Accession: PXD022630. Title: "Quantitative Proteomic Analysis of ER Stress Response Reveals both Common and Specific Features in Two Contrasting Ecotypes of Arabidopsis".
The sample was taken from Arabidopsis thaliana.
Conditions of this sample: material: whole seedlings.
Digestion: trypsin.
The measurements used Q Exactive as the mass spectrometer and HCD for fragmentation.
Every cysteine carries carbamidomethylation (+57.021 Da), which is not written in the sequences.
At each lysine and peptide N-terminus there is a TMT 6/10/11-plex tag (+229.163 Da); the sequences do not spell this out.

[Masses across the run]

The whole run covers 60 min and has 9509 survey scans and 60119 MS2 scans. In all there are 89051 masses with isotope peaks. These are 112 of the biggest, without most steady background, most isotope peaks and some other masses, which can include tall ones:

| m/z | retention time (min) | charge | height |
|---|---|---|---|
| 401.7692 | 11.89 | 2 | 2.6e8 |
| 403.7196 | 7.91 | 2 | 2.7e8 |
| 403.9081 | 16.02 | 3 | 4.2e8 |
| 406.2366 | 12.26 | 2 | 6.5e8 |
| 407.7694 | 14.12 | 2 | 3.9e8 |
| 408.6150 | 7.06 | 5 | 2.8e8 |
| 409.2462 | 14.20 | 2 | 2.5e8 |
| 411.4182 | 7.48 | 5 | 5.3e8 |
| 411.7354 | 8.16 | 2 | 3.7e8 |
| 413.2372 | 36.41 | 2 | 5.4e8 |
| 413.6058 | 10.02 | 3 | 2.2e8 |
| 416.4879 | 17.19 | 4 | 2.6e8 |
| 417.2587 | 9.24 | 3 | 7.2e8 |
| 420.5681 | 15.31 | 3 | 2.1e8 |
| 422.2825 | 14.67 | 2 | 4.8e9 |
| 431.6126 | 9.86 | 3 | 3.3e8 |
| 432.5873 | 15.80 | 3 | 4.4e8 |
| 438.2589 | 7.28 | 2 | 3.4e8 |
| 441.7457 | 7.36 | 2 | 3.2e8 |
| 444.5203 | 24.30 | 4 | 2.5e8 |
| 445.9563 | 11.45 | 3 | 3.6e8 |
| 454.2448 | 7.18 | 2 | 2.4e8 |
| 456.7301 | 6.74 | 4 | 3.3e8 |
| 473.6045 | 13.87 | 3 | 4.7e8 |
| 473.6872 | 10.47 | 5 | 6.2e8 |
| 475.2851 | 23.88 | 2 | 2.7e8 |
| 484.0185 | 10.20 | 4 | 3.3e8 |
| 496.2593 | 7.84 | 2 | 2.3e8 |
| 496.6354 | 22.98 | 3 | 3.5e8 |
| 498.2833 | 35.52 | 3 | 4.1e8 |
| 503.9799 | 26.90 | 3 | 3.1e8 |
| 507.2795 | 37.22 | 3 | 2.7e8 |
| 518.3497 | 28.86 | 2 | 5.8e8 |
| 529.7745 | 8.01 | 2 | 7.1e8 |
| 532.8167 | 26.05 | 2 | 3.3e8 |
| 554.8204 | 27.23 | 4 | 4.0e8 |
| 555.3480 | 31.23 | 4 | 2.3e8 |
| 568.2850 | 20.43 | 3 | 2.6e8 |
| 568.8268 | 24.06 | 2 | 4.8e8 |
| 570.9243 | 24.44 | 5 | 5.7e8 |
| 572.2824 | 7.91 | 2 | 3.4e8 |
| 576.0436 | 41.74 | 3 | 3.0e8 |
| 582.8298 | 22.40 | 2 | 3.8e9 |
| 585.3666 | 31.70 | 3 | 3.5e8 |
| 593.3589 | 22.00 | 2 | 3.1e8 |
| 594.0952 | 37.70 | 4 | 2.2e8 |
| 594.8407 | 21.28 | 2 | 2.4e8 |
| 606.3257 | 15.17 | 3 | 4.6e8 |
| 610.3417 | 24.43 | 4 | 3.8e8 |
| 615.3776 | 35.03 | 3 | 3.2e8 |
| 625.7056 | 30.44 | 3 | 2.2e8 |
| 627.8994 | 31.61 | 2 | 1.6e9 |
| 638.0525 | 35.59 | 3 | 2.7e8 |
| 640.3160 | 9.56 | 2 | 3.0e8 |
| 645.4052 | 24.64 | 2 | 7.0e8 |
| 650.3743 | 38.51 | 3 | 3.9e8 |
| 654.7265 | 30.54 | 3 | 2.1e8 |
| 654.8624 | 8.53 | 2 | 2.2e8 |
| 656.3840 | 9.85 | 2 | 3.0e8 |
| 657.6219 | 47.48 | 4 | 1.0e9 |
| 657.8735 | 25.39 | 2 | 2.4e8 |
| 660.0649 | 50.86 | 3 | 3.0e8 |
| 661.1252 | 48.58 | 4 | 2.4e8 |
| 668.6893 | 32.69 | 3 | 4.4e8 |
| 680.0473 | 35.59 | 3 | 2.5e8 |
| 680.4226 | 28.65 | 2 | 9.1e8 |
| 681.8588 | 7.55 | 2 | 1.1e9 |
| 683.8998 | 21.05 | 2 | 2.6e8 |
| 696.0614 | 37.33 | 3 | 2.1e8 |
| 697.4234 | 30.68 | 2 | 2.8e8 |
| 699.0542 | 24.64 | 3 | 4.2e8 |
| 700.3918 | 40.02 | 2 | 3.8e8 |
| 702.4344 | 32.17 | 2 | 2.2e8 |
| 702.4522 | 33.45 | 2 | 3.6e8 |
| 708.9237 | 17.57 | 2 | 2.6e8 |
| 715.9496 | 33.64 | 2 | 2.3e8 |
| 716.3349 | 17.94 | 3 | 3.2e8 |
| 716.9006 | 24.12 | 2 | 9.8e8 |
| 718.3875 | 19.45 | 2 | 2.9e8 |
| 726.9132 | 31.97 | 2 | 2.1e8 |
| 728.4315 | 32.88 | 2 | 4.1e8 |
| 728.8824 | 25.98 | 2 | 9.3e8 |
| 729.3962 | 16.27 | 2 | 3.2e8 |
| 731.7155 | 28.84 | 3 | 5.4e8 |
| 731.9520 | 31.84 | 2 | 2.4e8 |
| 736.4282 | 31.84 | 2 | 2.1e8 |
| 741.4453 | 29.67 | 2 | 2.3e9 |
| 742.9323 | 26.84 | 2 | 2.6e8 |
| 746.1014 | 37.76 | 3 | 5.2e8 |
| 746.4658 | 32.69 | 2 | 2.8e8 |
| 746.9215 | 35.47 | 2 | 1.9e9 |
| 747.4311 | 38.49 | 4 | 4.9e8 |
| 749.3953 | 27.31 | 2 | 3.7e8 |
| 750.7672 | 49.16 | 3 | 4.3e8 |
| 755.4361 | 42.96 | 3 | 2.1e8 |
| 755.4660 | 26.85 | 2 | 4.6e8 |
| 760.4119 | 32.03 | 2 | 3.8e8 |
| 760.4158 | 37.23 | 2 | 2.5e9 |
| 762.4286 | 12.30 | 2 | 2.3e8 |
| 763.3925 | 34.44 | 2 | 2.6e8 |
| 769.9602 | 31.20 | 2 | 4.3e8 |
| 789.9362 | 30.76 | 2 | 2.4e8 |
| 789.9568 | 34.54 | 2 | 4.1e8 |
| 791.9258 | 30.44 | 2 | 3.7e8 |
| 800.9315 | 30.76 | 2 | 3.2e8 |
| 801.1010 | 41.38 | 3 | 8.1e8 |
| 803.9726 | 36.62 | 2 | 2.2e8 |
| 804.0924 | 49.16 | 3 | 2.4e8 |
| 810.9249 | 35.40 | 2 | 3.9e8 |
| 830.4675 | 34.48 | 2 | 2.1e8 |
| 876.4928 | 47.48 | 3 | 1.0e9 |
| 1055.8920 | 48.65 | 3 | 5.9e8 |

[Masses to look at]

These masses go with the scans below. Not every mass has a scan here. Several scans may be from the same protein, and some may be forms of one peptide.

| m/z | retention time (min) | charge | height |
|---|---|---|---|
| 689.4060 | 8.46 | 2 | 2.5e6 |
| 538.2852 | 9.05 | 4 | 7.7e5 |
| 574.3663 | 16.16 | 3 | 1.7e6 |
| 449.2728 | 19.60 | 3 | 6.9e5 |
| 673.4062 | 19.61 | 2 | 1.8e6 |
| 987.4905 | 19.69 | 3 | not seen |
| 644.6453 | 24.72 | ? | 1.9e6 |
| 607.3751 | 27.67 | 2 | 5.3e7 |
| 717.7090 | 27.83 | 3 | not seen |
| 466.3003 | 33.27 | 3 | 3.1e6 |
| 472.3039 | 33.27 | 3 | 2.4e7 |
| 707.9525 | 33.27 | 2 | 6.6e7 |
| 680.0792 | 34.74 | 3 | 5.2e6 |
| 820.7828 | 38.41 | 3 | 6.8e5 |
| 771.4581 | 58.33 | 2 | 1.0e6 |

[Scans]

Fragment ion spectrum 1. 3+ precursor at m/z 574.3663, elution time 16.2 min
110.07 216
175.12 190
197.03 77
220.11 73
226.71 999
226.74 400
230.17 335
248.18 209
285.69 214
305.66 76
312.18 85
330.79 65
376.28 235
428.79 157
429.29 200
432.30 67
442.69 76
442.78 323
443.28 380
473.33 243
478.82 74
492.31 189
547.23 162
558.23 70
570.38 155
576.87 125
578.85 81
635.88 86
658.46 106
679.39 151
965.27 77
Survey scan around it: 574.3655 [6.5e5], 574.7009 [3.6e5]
Fragment ions: y1 +K = 376.28 | y2 +P = 473.33 | y3 +P = 570.38 | y3 2+ = 285.69 | b2 +KA = 658.46 | b4 2+ +PE = 442.78 | b5 2+ +V = 492.31 | whole tag = 230.17
Match: KAPEVPAPPK - 99%
From: Uncharacterized protein (C24_LOCUS8809, A0A5S9X1G7)

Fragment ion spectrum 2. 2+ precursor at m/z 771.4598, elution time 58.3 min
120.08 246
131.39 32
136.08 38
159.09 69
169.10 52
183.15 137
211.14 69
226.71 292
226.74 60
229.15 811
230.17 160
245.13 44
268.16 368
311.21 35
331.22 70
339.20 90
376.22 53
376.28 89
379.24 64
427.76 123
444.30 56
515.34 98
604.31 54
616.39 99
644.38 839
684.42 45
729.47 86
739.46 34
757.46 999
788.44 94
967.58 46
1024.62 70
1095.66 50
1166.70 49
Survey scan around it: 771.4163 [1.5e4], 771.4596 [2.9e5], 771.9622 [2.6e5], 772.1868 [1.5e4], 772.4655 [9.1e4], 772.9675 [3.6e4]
Fragment ions: y2 +PL = 229.15 | y3 +F = 376.22 | b1 +T = 331.22 | b2 +I = 444.30 | b3 +A = 515.34 | b4 +E = 644.38 | b5 +I = 757.46 | b8 +PIG = 1024.62 | b9 +A = 1095.66 | b10 +A = 1166.70 | y2-H2O = 211.14 | b5-H2O = 739.46 | a4 = 616.39 | a5 = 729.47 | int FP = 245.13 | int PIG = 268.16 | int PIGA = 339.20 | imm(F) = 120.08 | whole tag = 230.17
Match: TIAEIPIGAAFPL - 99%
From: ABC transporter G family member 7 (ABCG7, Q9ZU35)

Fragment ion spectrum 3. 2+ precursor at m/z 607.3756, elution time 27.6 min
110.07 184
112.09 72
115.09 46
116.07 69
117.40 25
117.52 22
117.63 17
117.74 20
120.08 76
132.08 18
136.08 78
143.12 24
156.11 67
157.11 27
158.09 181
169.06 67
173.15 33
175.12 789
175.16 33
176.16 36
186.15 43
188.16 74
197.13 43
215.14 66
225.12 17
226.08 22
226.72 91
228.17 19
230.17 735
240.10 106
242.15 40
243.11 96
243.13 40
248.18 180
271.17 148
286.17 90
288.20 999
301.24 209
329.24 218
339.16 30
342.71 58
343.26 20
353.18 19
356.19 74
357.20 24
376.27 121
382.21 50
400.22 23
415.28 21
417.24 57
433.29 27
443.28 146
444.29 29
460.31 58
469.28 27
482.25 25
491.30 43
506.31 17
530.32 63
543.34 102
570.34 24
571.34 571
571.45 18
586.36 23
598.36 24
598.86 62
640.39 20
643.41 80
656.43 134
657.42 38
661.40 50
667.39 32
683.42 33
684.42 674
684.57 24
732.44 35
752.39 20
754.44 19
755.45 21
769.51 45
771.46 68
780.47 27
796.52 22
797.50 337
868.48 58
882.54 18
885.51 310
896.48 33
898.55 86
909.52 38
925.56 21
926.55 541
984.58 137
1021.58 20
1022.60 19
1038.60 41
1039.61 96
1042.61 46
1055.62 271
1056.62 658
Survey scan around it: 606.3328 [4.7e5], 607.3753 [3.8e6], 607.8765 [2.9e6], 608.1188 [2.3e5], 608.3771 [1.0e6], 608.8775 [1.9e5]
Fragment ions: y1 +R = 175.12 | y2 +I = 288.20 | y3 +E = 417.24 | y4 +I = 530.32 | y5 +L = 643.41 | y6 +Q = 771.46 | y7 +N = 885.51 | b1 +V = 329.24 | b2 +N = 443.28 | b3 +Q = 571.34 | b4 +L = 684.42 | b5 +I = 797.50 | b6 +E = 926.55 | y1-H2O = 157.11 | y1-NH3 = 158.09 | y2-NH3 = 271.17 | y3-NH3 = 400.22 | y6-NH3 = 754.44 | y7-NH3 = 868.48 | b5-NH3 = 780.47 | b6-NH3 = 909.52 | b7-NH3 = 1022.60 | a1 = 301.24 | a2 = 415.28 | a3 = 543.34 | a4 = 656.43 | a5 = 769.51 | a6 = 898.55 | parent-NH3 2+ = 598.86 | int IE-CO = 215.14 | int IE-H2O = 225.12 | int QL = 242.15 | int NQ = 243.11 | int IE = 243.13 | int NQL = 356.19 | int NQLI = 469.28 | imm(R-NH3) = 112.09 | whole tag = 230.17 | b2 M+1 = 444.29 | a4 M+1 = 657.42
Match: VNQLIEIR - 99%
From: protein-synthesizing GTPase (At1g04170, A0A384KBB6)

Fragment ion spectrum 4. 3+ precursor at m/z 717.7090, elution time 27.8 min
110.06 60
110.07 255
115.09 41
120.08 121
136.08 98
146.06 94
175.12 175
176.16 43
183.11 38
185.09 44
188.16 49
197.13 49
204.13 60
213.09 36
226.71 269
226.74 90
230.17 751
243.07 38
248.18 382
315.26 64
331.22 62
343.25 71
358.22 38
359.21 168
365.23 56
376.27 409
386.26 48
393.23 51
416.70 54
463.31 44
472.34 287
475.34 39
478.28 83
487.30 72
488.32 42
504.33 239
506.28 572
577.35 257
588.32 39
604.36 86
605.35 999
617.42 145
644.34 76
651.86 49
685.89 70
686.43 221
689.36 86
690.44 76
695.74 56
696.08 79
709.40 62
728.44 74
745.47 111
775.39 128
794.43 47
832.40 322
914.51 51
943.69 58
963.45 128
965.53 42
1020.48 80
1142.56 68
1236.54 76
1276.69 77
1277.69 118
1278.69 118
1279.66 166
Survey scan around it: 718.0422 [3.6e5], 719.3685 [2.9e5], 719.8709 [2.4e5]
Fragment ions: y1 +K = 376.27 | y2 +Q = 504.33 | y3 +L = 617.42 | y4 +Q = 745.47 | b2 +GV = 386.26 | b4 +EE = 644.34 | b5 +M = 775.39 | b6 +G = 832.40 | b7 +M = 963.45 | b8 +G = 1020.48 | b10 +SE = 1236.54 | a3 = 487.30 | whole tag = 230.17
Match: GVEEMGMGSEAVQLQK - 99%
From: Pentatricopeptide repeat-containing protein At1g08610 (At1g08610, Q9FRS4)

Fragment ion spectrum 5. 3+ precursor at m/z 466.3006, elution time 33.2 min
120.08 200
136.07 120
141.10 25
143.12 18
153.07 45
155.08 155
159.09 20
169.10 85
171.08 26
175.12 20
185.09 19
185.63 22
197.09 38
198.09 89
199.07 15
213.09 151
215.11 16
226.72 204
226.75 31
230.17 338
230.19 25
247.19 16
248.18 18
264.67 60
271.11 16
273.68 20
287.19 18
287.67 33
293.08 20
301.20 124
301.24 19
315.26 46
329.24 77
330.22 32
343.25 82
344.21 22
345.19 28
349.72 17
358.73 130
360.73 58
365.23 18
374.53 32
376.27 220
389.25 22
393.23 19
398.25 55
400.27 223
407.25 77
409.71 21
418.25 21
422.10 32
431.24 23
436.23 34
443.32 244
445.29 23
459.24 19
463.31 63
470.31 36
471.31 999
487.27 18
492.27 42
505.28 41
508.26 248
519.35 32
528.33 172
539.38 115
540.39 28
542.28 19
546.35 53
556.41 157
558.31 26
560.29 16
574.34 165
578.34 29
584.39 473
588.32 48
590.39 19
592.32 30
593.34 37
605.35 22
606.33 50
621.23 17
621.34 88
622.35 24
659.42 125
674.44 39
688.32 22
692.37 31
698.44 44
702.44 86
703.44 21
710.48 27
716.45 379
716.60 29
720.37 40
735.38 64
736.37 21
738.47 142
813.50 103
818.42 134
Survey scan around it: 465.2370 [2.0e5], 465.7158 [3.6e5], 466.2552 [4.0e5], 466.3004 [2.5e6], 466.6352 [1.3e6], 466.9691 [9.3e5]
Fragment ions: y1 +K = 376.27 | y2 +S = 463.31 | y3 +T[-18.0106] = 546.35 | y3 2+ = 273.68 | y4 +L = 659.42 | y4 2+ = 330.22 | y5 +G = 716.45 | y5 2+ = 358.73 | y6 +P = 813.50 | y6 2+ = 407.25 | b1 +L = 343.25 | b2 +G = 400.27 | b3 +A = 471.31 | b4 +L = 584.39 | b6 +PG = 738.47 | y2-H2O = 445.29 | y3-H2O = 528.33 | y3-H2O 2+ = 264.67 | y5-H2O = 698.44 | y5-H2O 2+ = 349.72 | a1 = 315.26 | a3 = 443.32 | a4 = 556.41 | int T[-18.0106]S-H2O = 153.07 | int PG = 155.08 | int T[-18.0106]S = 171.08 | whole tag = 230.17
Match: LGALPGLT[-18.0106]SK - 85%
From: Small ribosomal subunit protein uS4c (rps4, P56799)

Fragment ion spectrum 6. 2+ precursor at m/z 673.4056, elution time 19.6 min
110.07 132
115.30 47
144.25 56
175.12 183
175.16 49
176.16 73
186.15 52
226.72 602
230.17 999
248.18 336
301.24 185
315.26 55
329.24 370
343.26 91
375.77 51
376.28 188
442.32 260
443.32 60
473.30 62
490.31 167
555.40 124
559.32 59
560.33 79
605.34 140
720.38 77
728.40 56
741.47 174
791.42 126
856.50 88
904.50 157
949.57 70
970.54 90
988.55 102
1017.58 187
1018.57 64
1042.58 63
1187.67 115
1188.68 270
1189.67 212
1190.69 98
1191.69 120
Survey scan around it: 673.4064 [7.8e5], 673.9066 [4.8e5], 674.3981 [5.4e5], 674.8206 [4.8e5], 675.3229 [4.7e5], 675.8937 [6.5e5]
Fragment ions: y1 +K = 376.28 | y2 +N = 490.31 | y3 +D = 605.34 | y4 +D = 720.38 | y5 +A = 791.42 | y6 +I = 904.50 | y7 +I = 1017.58 | b1 +V = 329.24 | b2 +I = 442.32 | b3 +I = 555.40 | b5 +AD = 741.47 | b6 +D = 856.50 | b7 +N = 970.54 | a1 = 301.24 | whole tag = 230.17 | b2 M+1 = 443.32 | y7 M+1 = 1018.57
Match: VIIADDNK - 99%
From: Formamidopyrimidine-DNA glycosylase (FPG1, O80358)

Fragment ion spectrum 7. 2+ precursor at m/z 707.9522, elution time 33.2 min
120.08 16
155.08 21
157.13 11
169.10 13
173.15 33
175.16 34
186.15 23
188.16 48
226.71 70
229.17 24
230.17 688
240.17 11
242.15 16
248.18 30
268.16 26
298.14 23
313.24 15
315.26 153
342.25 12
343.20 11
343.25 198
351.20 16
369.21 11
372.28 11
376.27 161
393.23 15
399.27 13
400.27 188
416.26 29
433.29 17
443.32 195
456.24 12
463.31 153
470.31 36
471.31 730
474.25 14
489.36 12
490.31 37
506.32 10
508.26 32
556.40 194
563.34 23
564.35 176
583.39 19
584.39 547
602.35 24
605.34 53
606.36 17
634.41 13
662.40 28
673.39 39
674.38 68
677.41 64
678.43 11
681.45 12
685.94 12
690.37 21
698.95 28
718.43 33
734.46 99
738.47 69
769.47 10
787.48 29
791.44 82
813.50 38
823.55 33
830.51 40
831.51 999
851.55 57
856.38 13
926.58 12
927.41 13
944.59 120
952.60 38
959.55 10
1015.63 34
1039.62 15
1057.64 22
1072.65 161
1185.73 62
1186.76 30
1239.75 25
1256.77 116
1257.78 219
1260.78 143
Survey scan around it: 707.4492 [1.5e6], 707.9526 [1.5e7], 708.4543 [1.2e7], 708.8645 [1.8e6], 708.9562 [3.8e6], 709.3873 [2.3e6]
Against scan 5, the neutral mass is about 18.01 Da heavier. The peaks in common include scan 5's b1, b2, b3, b4, b6, y1 and y2. Moved by the same mass, divided by the ion's charge: scan 5's y3 to 564.35, y5 to 734.46, y6 to 831.51, y6 2+ to 416.26.
Fragment ions: y1 +K = 376.27 | y2 +S = 463.31 | y3 +T = 564.35 | y5 +GL = 734.46 | y6 +P = 831.51 | y6 2+ = 416.26 | y7 +L = 944.59 | y8 +A = 1015.63 | y9 +G = 1072.65 | b1 +L = 343.25 | b2 +G = 400.27 | b3 +A = 471.31 | b4 +L = 584.39 | b5 +P = 681.45 | b6 +G = 738.47 | b7 +L = 851.55 | b8 +T = 952.60 | b9 +S = 1039.62 | y6-H2O = 813.50 | y7-H2O = 926.58 | a1 = 315.26 | a2 = 372.28 | a3 = 443.32 | a4 = 556.40 | a7 = 823.55 | parent-H2O 2+ = 698.95 | int PG = 155.08 | int GAL = 242.15 | int LPG = 268.16 | int PGLT = 369.21 | int PGLTS = 456.24 | whole tag = 230.17
Match: LGALPGLTSK - 99%
From: Small ribosomal subunit protein uS4c (rps4, P56799)

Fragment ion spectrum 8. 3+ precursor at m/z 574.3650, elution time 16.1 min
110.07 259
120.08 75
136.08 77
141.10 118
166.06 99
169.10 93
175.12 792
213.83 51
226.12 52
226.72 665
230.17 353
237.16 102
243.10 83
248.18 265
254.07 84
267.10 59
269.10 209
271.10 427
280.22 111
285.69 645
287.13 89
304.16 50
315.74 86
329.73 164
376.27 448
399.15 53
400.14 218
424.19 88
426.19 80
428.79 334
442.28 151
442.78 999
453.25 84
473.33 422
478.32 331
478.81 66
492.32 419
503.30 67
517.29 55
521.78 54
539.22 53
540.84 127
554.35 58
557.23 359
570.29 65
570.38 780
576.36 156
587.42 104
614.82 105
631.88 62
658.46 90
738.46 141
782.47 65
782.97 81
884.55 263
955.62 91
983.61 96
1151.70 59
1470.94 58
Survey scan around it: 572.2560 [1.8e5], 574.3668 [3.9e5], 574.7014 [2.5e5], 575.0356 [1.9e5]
The same precursor as scan 1 and at about the same time. Recurring here: that scan's b2, b4 2+, b5 2+, y1, y2, y3 and y3 2+.
Fragment ions: y1 +K = 376.27 | y2 +P = 473.33 | y2 2+ = 237.16 | y3 +P = 570.38 | y3 2+ = 285.69 | y5 +PA = 738.46 | b1 +K = 587.42 | b2 +A = 658.46 | b2 2+ = 329.73 | b4 +PE = 884.55 | b4 2+ = 442.78 | b5 +V = 983.61 | b5 2+ = 492.32 | b6 2+ +P = 540.84 | b7 +A = 1151.70 | b7 2+ = 576.36 | a5 = 955.62 | int AP-CO = 141.10 | int AP = 169.10 | whole tag = 230.17
Match: KAPEVPAPPK - 99%
From: Uncharacterized protein (C24_LOCUS8809, A0A5S9X1G7)

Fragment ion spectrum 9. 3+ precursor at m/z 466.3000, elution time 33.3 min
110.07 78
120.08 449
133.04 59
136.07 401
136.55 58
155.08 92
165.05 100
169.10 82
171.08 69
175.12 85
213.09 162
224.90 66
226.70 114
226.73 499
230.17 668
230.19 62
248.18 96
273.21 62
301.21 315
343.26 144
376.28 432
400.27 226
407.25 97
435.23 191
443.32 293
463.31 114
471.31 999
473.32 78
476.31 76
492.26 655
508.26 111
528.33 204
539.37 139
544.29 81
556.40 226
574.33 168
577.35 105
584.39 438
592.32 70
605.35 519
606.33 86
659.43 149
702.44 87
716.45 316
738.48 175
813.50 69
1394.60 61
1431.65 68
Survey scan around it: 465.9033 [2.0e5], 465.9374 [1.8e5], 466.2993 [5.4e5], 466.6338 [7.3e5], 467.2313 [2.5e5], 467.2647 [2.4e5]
The same precursor as scan 5 and at about the same time. The peaks in common include scan 5's b4, b6, y1, y2, y4, y5, y6 and y6 2+.
Fragment ions: y1 +K = 376.28 | y2 +S = 463.31 | y4 +LT[-18.0106] = 659.43 | y5 +G = 716.45 | y6 +P = 813.50 | y6 2+ = 407.25 | b1 +L = 343.26 | b2 +G = 400.27 | b3 +A = 471.31 | b4 +L = 584.39 | b6 +PG = 738.48 | y3-H2O = 528.33 | a3 = 443.32 | a4 = 556.40 | whole tag = 230.17
Match: LGALPGLT[-18.0106]SK - 85%
From: Small ribosomal subunit protein uS4c (rps4, P56799)

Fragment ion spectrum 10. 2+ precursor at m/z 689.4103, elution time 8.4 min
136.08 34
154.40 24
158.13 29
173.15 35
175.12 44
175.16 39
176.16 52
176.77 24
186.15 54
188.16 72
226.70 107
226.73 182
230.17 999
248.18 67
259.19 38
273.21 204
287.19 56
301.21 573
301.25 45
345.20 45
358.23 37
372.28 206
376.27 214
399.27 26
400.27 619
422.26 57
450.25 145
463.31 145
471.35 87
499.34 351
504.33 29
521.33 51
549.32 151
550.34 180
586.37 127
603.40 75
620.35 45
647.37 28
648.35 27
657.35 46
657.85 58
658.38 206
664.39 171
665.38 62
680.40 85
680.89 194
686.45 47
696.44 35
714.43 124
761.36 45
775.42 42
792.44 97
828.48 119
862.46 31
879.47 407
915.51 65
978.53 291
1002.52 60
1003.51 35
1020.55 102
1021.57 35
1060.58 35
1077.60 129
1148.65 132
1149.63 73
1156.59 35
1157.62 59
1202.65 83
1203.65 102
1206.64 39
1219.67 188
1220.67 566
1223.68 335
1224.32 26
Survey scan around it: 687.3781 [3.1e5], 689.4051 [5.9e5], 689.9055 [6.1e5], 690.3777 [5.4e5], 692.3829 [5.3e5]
Fragment ions: y1 +K = 376.27 | y2 +S = 463.31 | y3 +S = 550.34 | y4 +N = 664.39 | y5 +Q = 792.44 | y6 +S = 879.47 | y7 +V = 978.53 | y8 +V = 1077.60 | b1 +A = 301.21 | b2 +V = 400.27 | b3 +V = 499.34 | b4 +S = 586.37 | b5 +Q = 714.43 | b6 +N = 828.48 | b7 +S = 915.51 | y5-NH3 = 775.42 | y8-NH3 = 1060.58 | a1 = 273.21 | a2 = 372.28 | a3 = 471.35 | a5 = 686.45 | parent-H2O 2+ = 680.40 | parent-NH3 2+ = 680.89 | whole tag = 230.17 | y4 M+1 = 665.38
Match: AVVSQNSSK - 90%
From: Diaminopimelate decarboxylase 1, chloroplastic (LYSA1, Q949X7)

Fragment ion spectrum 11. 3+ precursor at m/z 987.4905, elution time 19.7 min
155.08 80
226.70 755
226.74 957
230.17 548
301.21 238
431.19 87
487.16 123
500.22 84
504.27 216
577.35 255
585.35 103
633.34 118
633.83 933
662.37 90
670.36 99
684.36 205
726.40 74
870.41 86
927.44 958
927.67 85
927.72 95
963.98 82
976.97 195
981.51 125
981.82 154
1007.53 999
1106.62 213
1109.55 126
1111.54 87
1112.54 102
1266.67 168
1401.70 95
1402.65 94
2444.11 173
Fragment ions: y3 +NSK = 577.35 | y7 = 1007.53 | y7 2+ = 504.27 | y8 +V = 1106.62 | b1 +A = 301.21 | b8 = 1266.67 | b8 2+ = 633.83 | b9 2+ +T = 684.36 | b13 2+ = 927.44 | b14 2+ +V = 976.97 | int PG = 155.08 | int PGFE = 431.19 | int PNCD = 487.16 | whole tag = 230.17
Match: AYGSGKEDTPNCDVPGFENSK at M+1 - 90%
From: protein-synthesizing GTPase (At1g04170, A0A384KBB6)

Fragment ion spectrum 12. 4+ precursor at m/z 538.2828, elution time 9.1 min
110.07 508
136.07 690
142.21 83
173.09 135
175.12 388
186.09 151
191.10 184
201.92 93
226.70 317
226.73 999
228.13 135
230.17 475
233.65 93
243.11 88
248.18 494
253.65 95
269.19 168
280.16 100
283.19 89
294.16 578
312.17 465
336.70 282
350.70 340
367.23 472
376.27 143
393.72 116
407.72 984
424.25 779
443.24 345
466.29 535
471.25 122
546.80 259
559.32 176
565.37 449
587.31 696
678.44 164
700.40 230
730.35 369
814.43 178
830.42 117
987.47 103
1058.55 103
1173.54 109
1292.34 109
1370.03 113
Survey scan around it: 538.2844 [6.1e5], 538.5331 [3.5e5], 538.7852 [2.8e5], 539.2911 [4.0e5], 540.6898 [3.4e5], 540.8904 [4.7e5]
Fragment ions: y1 +R = 175.12 | y2 +H = 312.17 | y6 = 730.35 | y9 +SAV = 987.47 | y11 +DA = 1173.54 | b1 +H = 367.23 | b2 +V = 466.29 | b2 2+ = 233.65 | b3 +V = 565.37 | b3 2+ = 283.19 | b4 +L = 678.44 | b9 2+ = 546.80 | int LGG = 228.13 | int GGQ = 243.11 | imm(H) = 110.07 | whole tag = 230.17
Match: HVVLGGGQDASAVTTTDHR - 99%
From: Eukaryotic translation initiation factor 3 subunit I (TIF3I1, Q38884)

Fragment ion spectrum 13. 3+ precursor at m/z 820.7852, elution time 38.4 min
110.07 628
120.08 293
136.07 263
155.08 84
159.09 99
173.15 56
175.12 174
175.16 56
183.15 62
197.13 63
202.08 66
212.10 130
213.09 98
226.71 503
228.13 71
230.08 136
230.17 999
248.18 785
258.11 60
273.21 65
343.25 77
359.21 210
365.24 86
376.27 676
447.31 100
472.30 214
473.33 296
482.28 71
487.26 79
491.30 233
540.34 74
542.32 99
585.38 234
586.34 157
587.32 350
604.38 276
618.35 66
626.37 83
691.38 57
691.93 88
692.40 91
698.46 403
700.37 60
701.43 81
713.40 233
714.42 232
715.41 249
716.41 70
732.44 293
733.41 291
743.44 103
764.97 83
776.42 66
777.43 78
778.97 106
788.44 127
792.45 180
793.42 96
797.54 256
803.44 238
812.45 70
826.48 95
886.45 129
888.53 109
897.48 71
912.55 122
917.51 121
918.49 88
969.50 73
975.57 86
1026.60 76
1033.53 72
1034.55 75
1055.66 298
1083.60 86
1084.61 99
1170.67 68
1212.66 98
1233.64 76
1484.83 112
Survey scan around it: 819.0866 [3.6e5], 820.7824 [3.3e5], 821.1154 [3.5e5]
Fragment ions: y1 +K = 376.27 | y2 +D = 491.30 | y3 +L = 604.38 | y4 +Q = 732.44 | y6 +GV = 888.53 | y7 +S = 975.57 | b1 +L = 343.25 | b2 +E = 472.30 | b3 +L = 585.38 | b4 +L = 698.46 | b5 +V = 797.54 | b6 +D = 912.55 | b7 +N = 1026.60 | b9 +GE = 1212.66 | y4-H2O = 714.42 | y4-NH3 = 715.41 | whole tag = 230.17 | y4-NH3 M+1 = 716.41
Match: LELLVDNGETGNSGVQLDK at M+1 - 98%
From: ABC transporter G family member 7 (ABCG7, Q9ZU35)

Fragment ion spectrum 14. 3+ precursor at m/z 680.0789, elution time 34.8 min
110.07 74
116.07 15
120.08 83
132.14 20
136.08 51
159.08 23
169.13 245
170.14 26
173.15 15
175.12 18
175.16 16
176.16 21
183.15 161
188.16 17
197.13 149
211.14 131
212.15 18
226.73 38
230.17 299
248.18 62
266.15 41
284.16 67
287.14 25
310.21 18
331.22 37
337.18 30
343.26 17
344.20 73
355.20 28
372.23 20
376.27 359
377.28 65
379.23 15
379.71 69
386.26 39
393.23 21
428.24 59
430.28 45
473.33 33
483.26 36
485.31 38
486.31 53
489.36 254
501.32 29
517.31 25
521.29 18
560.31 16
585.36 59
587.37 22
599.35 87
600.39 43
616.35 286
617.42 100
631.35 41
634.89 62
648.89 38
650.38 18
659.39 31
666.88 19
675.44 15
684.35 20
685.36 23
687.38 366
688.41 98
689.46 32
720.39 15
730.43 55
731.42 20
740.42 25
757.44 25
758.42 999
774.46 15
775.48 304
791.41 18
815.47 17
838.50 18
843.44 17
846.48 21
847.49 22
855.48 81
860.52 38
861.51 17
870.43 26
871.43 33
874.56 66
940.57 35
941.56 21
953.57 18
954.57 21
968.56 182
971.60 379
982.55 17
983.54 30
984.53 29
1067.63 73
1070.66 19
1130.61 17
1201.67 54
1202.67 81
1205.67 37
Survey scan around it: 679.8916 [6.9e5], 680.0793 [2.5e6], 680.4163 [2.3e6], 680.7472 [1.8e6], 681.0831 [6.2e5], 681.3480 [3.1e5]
Fragment ions: y1 +K = 376.27 | y2 +L = 489.36 | y3 +Q = 617.42 | y5 +SA = 775.48 | y6 +V = 874.56 | y7 +P = 971.60 | y7 2+ = 486.31 | b1 +T = 331.22 | b2 +V = 430.28 | b3 +A = 501.32 | b4 +D = 616.35 | b5 +A = 687.38 | b6 +A = 758.42 | b7 +P = 855.48 | b8 +I = 968.56 | b9 +V = 1067.63 | y3-NH3 = 600.39 | y7-NH3 = 954.57 | b6-H2O = 740.42 | a3 = 473.33 | a5 = 659.39 | a6 = 730.43 | a8 = 940.57 | int SA = 159.08 | int VP-CO = 169.13 | int PI-CO = 183.15 | int VP = 197.13 | int PI = 211.14 | int PVS-H2O = 266.15 | int PVS = 284.16 | int SAQ = 287.14 | int PIV = 310.21 | int PVSA = 355.20 | int PVSAQ = 483.26 | whole tag = 230.17 | int VP-CO M+1 = 170.14 | int PI M+1 = 212.15 | y1 M+1 = 377.28 | a6 M+1 = 731.42 | a8 M+1 = 941.56
Match: TVADAAPIVPVSAQLK - 99%
From: protein-synthesizing GTPase (At1g04170, A0A384KBB6)

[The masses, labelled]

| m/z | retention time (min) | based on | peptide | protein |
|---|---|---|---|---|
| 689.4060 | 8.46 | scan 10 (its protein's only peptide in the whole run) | AVVSQNSSK | LYSA1 (rests on one peptide) |
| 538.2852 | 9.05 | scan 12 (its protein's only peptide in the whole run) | HVVLGGGQDASAVTTTDHR | TIF3I1 (rests on one peptide) |
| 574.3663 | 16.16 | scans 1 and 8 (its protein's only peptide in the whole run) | KAPEVPAPPK | Uncharacterized protein (A0A5S9X1G7) (rests on one peptide) |
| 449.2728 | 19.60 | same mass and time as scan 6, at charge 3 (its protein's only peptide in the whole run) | VIIADDNK | FPG1 (rests on one peptide) |
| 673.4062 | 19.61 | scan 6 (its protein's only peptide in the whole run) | VIIADDNK | FPG1 (rests on one peptide) |
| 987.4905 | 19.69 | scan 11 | AYGSGKEDTPNCDVPGFENSK at M+1 | protein-synthesizing GTPase (A0A384KBB6) |
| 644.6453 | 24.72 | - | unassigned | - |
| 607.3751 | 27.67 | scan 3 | VNQLIEIR | protein-synthesizing GTPase (A0A384KBB6) |
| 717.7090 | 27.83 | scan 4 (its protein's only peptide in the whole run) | GVEEMGMGSEAVQLQK | At1g08610 (rests on one peptide) |
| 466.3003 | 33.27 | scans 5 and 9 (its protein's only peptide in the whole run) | LGALPGLT[-18.0106]SK | rps4 (rests on one peptide) |
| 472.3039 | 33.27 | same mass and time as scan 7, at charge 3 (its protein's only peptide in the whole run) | LGALPGLTSK | rps4 (rests on one peptide) |
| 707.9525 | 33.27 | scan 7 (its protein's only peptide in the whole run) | LGALPGLTSK | rps4 (rests on one peptide) |
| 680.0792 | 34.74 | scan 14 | TVADAAPIVPVSAQLK | protein-synthesizing GTPase (A0A384KBB6) |
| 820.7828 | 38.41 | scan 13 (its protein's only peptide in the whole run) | LELLVDNGETGNSGVQLDK at M+1 | ABCG7 (rests on one peptide) |
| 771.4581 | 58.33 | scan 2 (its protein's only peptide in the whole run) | TIAEIPIGAAFPL | ABCG7 (rests on one peptide) |

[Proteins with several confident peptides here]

- Scans 2 and 13: 2 peptides of ABC transporter G family member 7 (ABCG7, Q9ZU35). These scans cover residues 492-504 and 665-683 of its 725 residues.
- Scans 3, 11 and 14: 3 peptides of protein-synthesizing GTPase (At1g04170, A0A384KBB6). These scans cover residues 96-116, 207-222 and 283-290 of its 465 residues.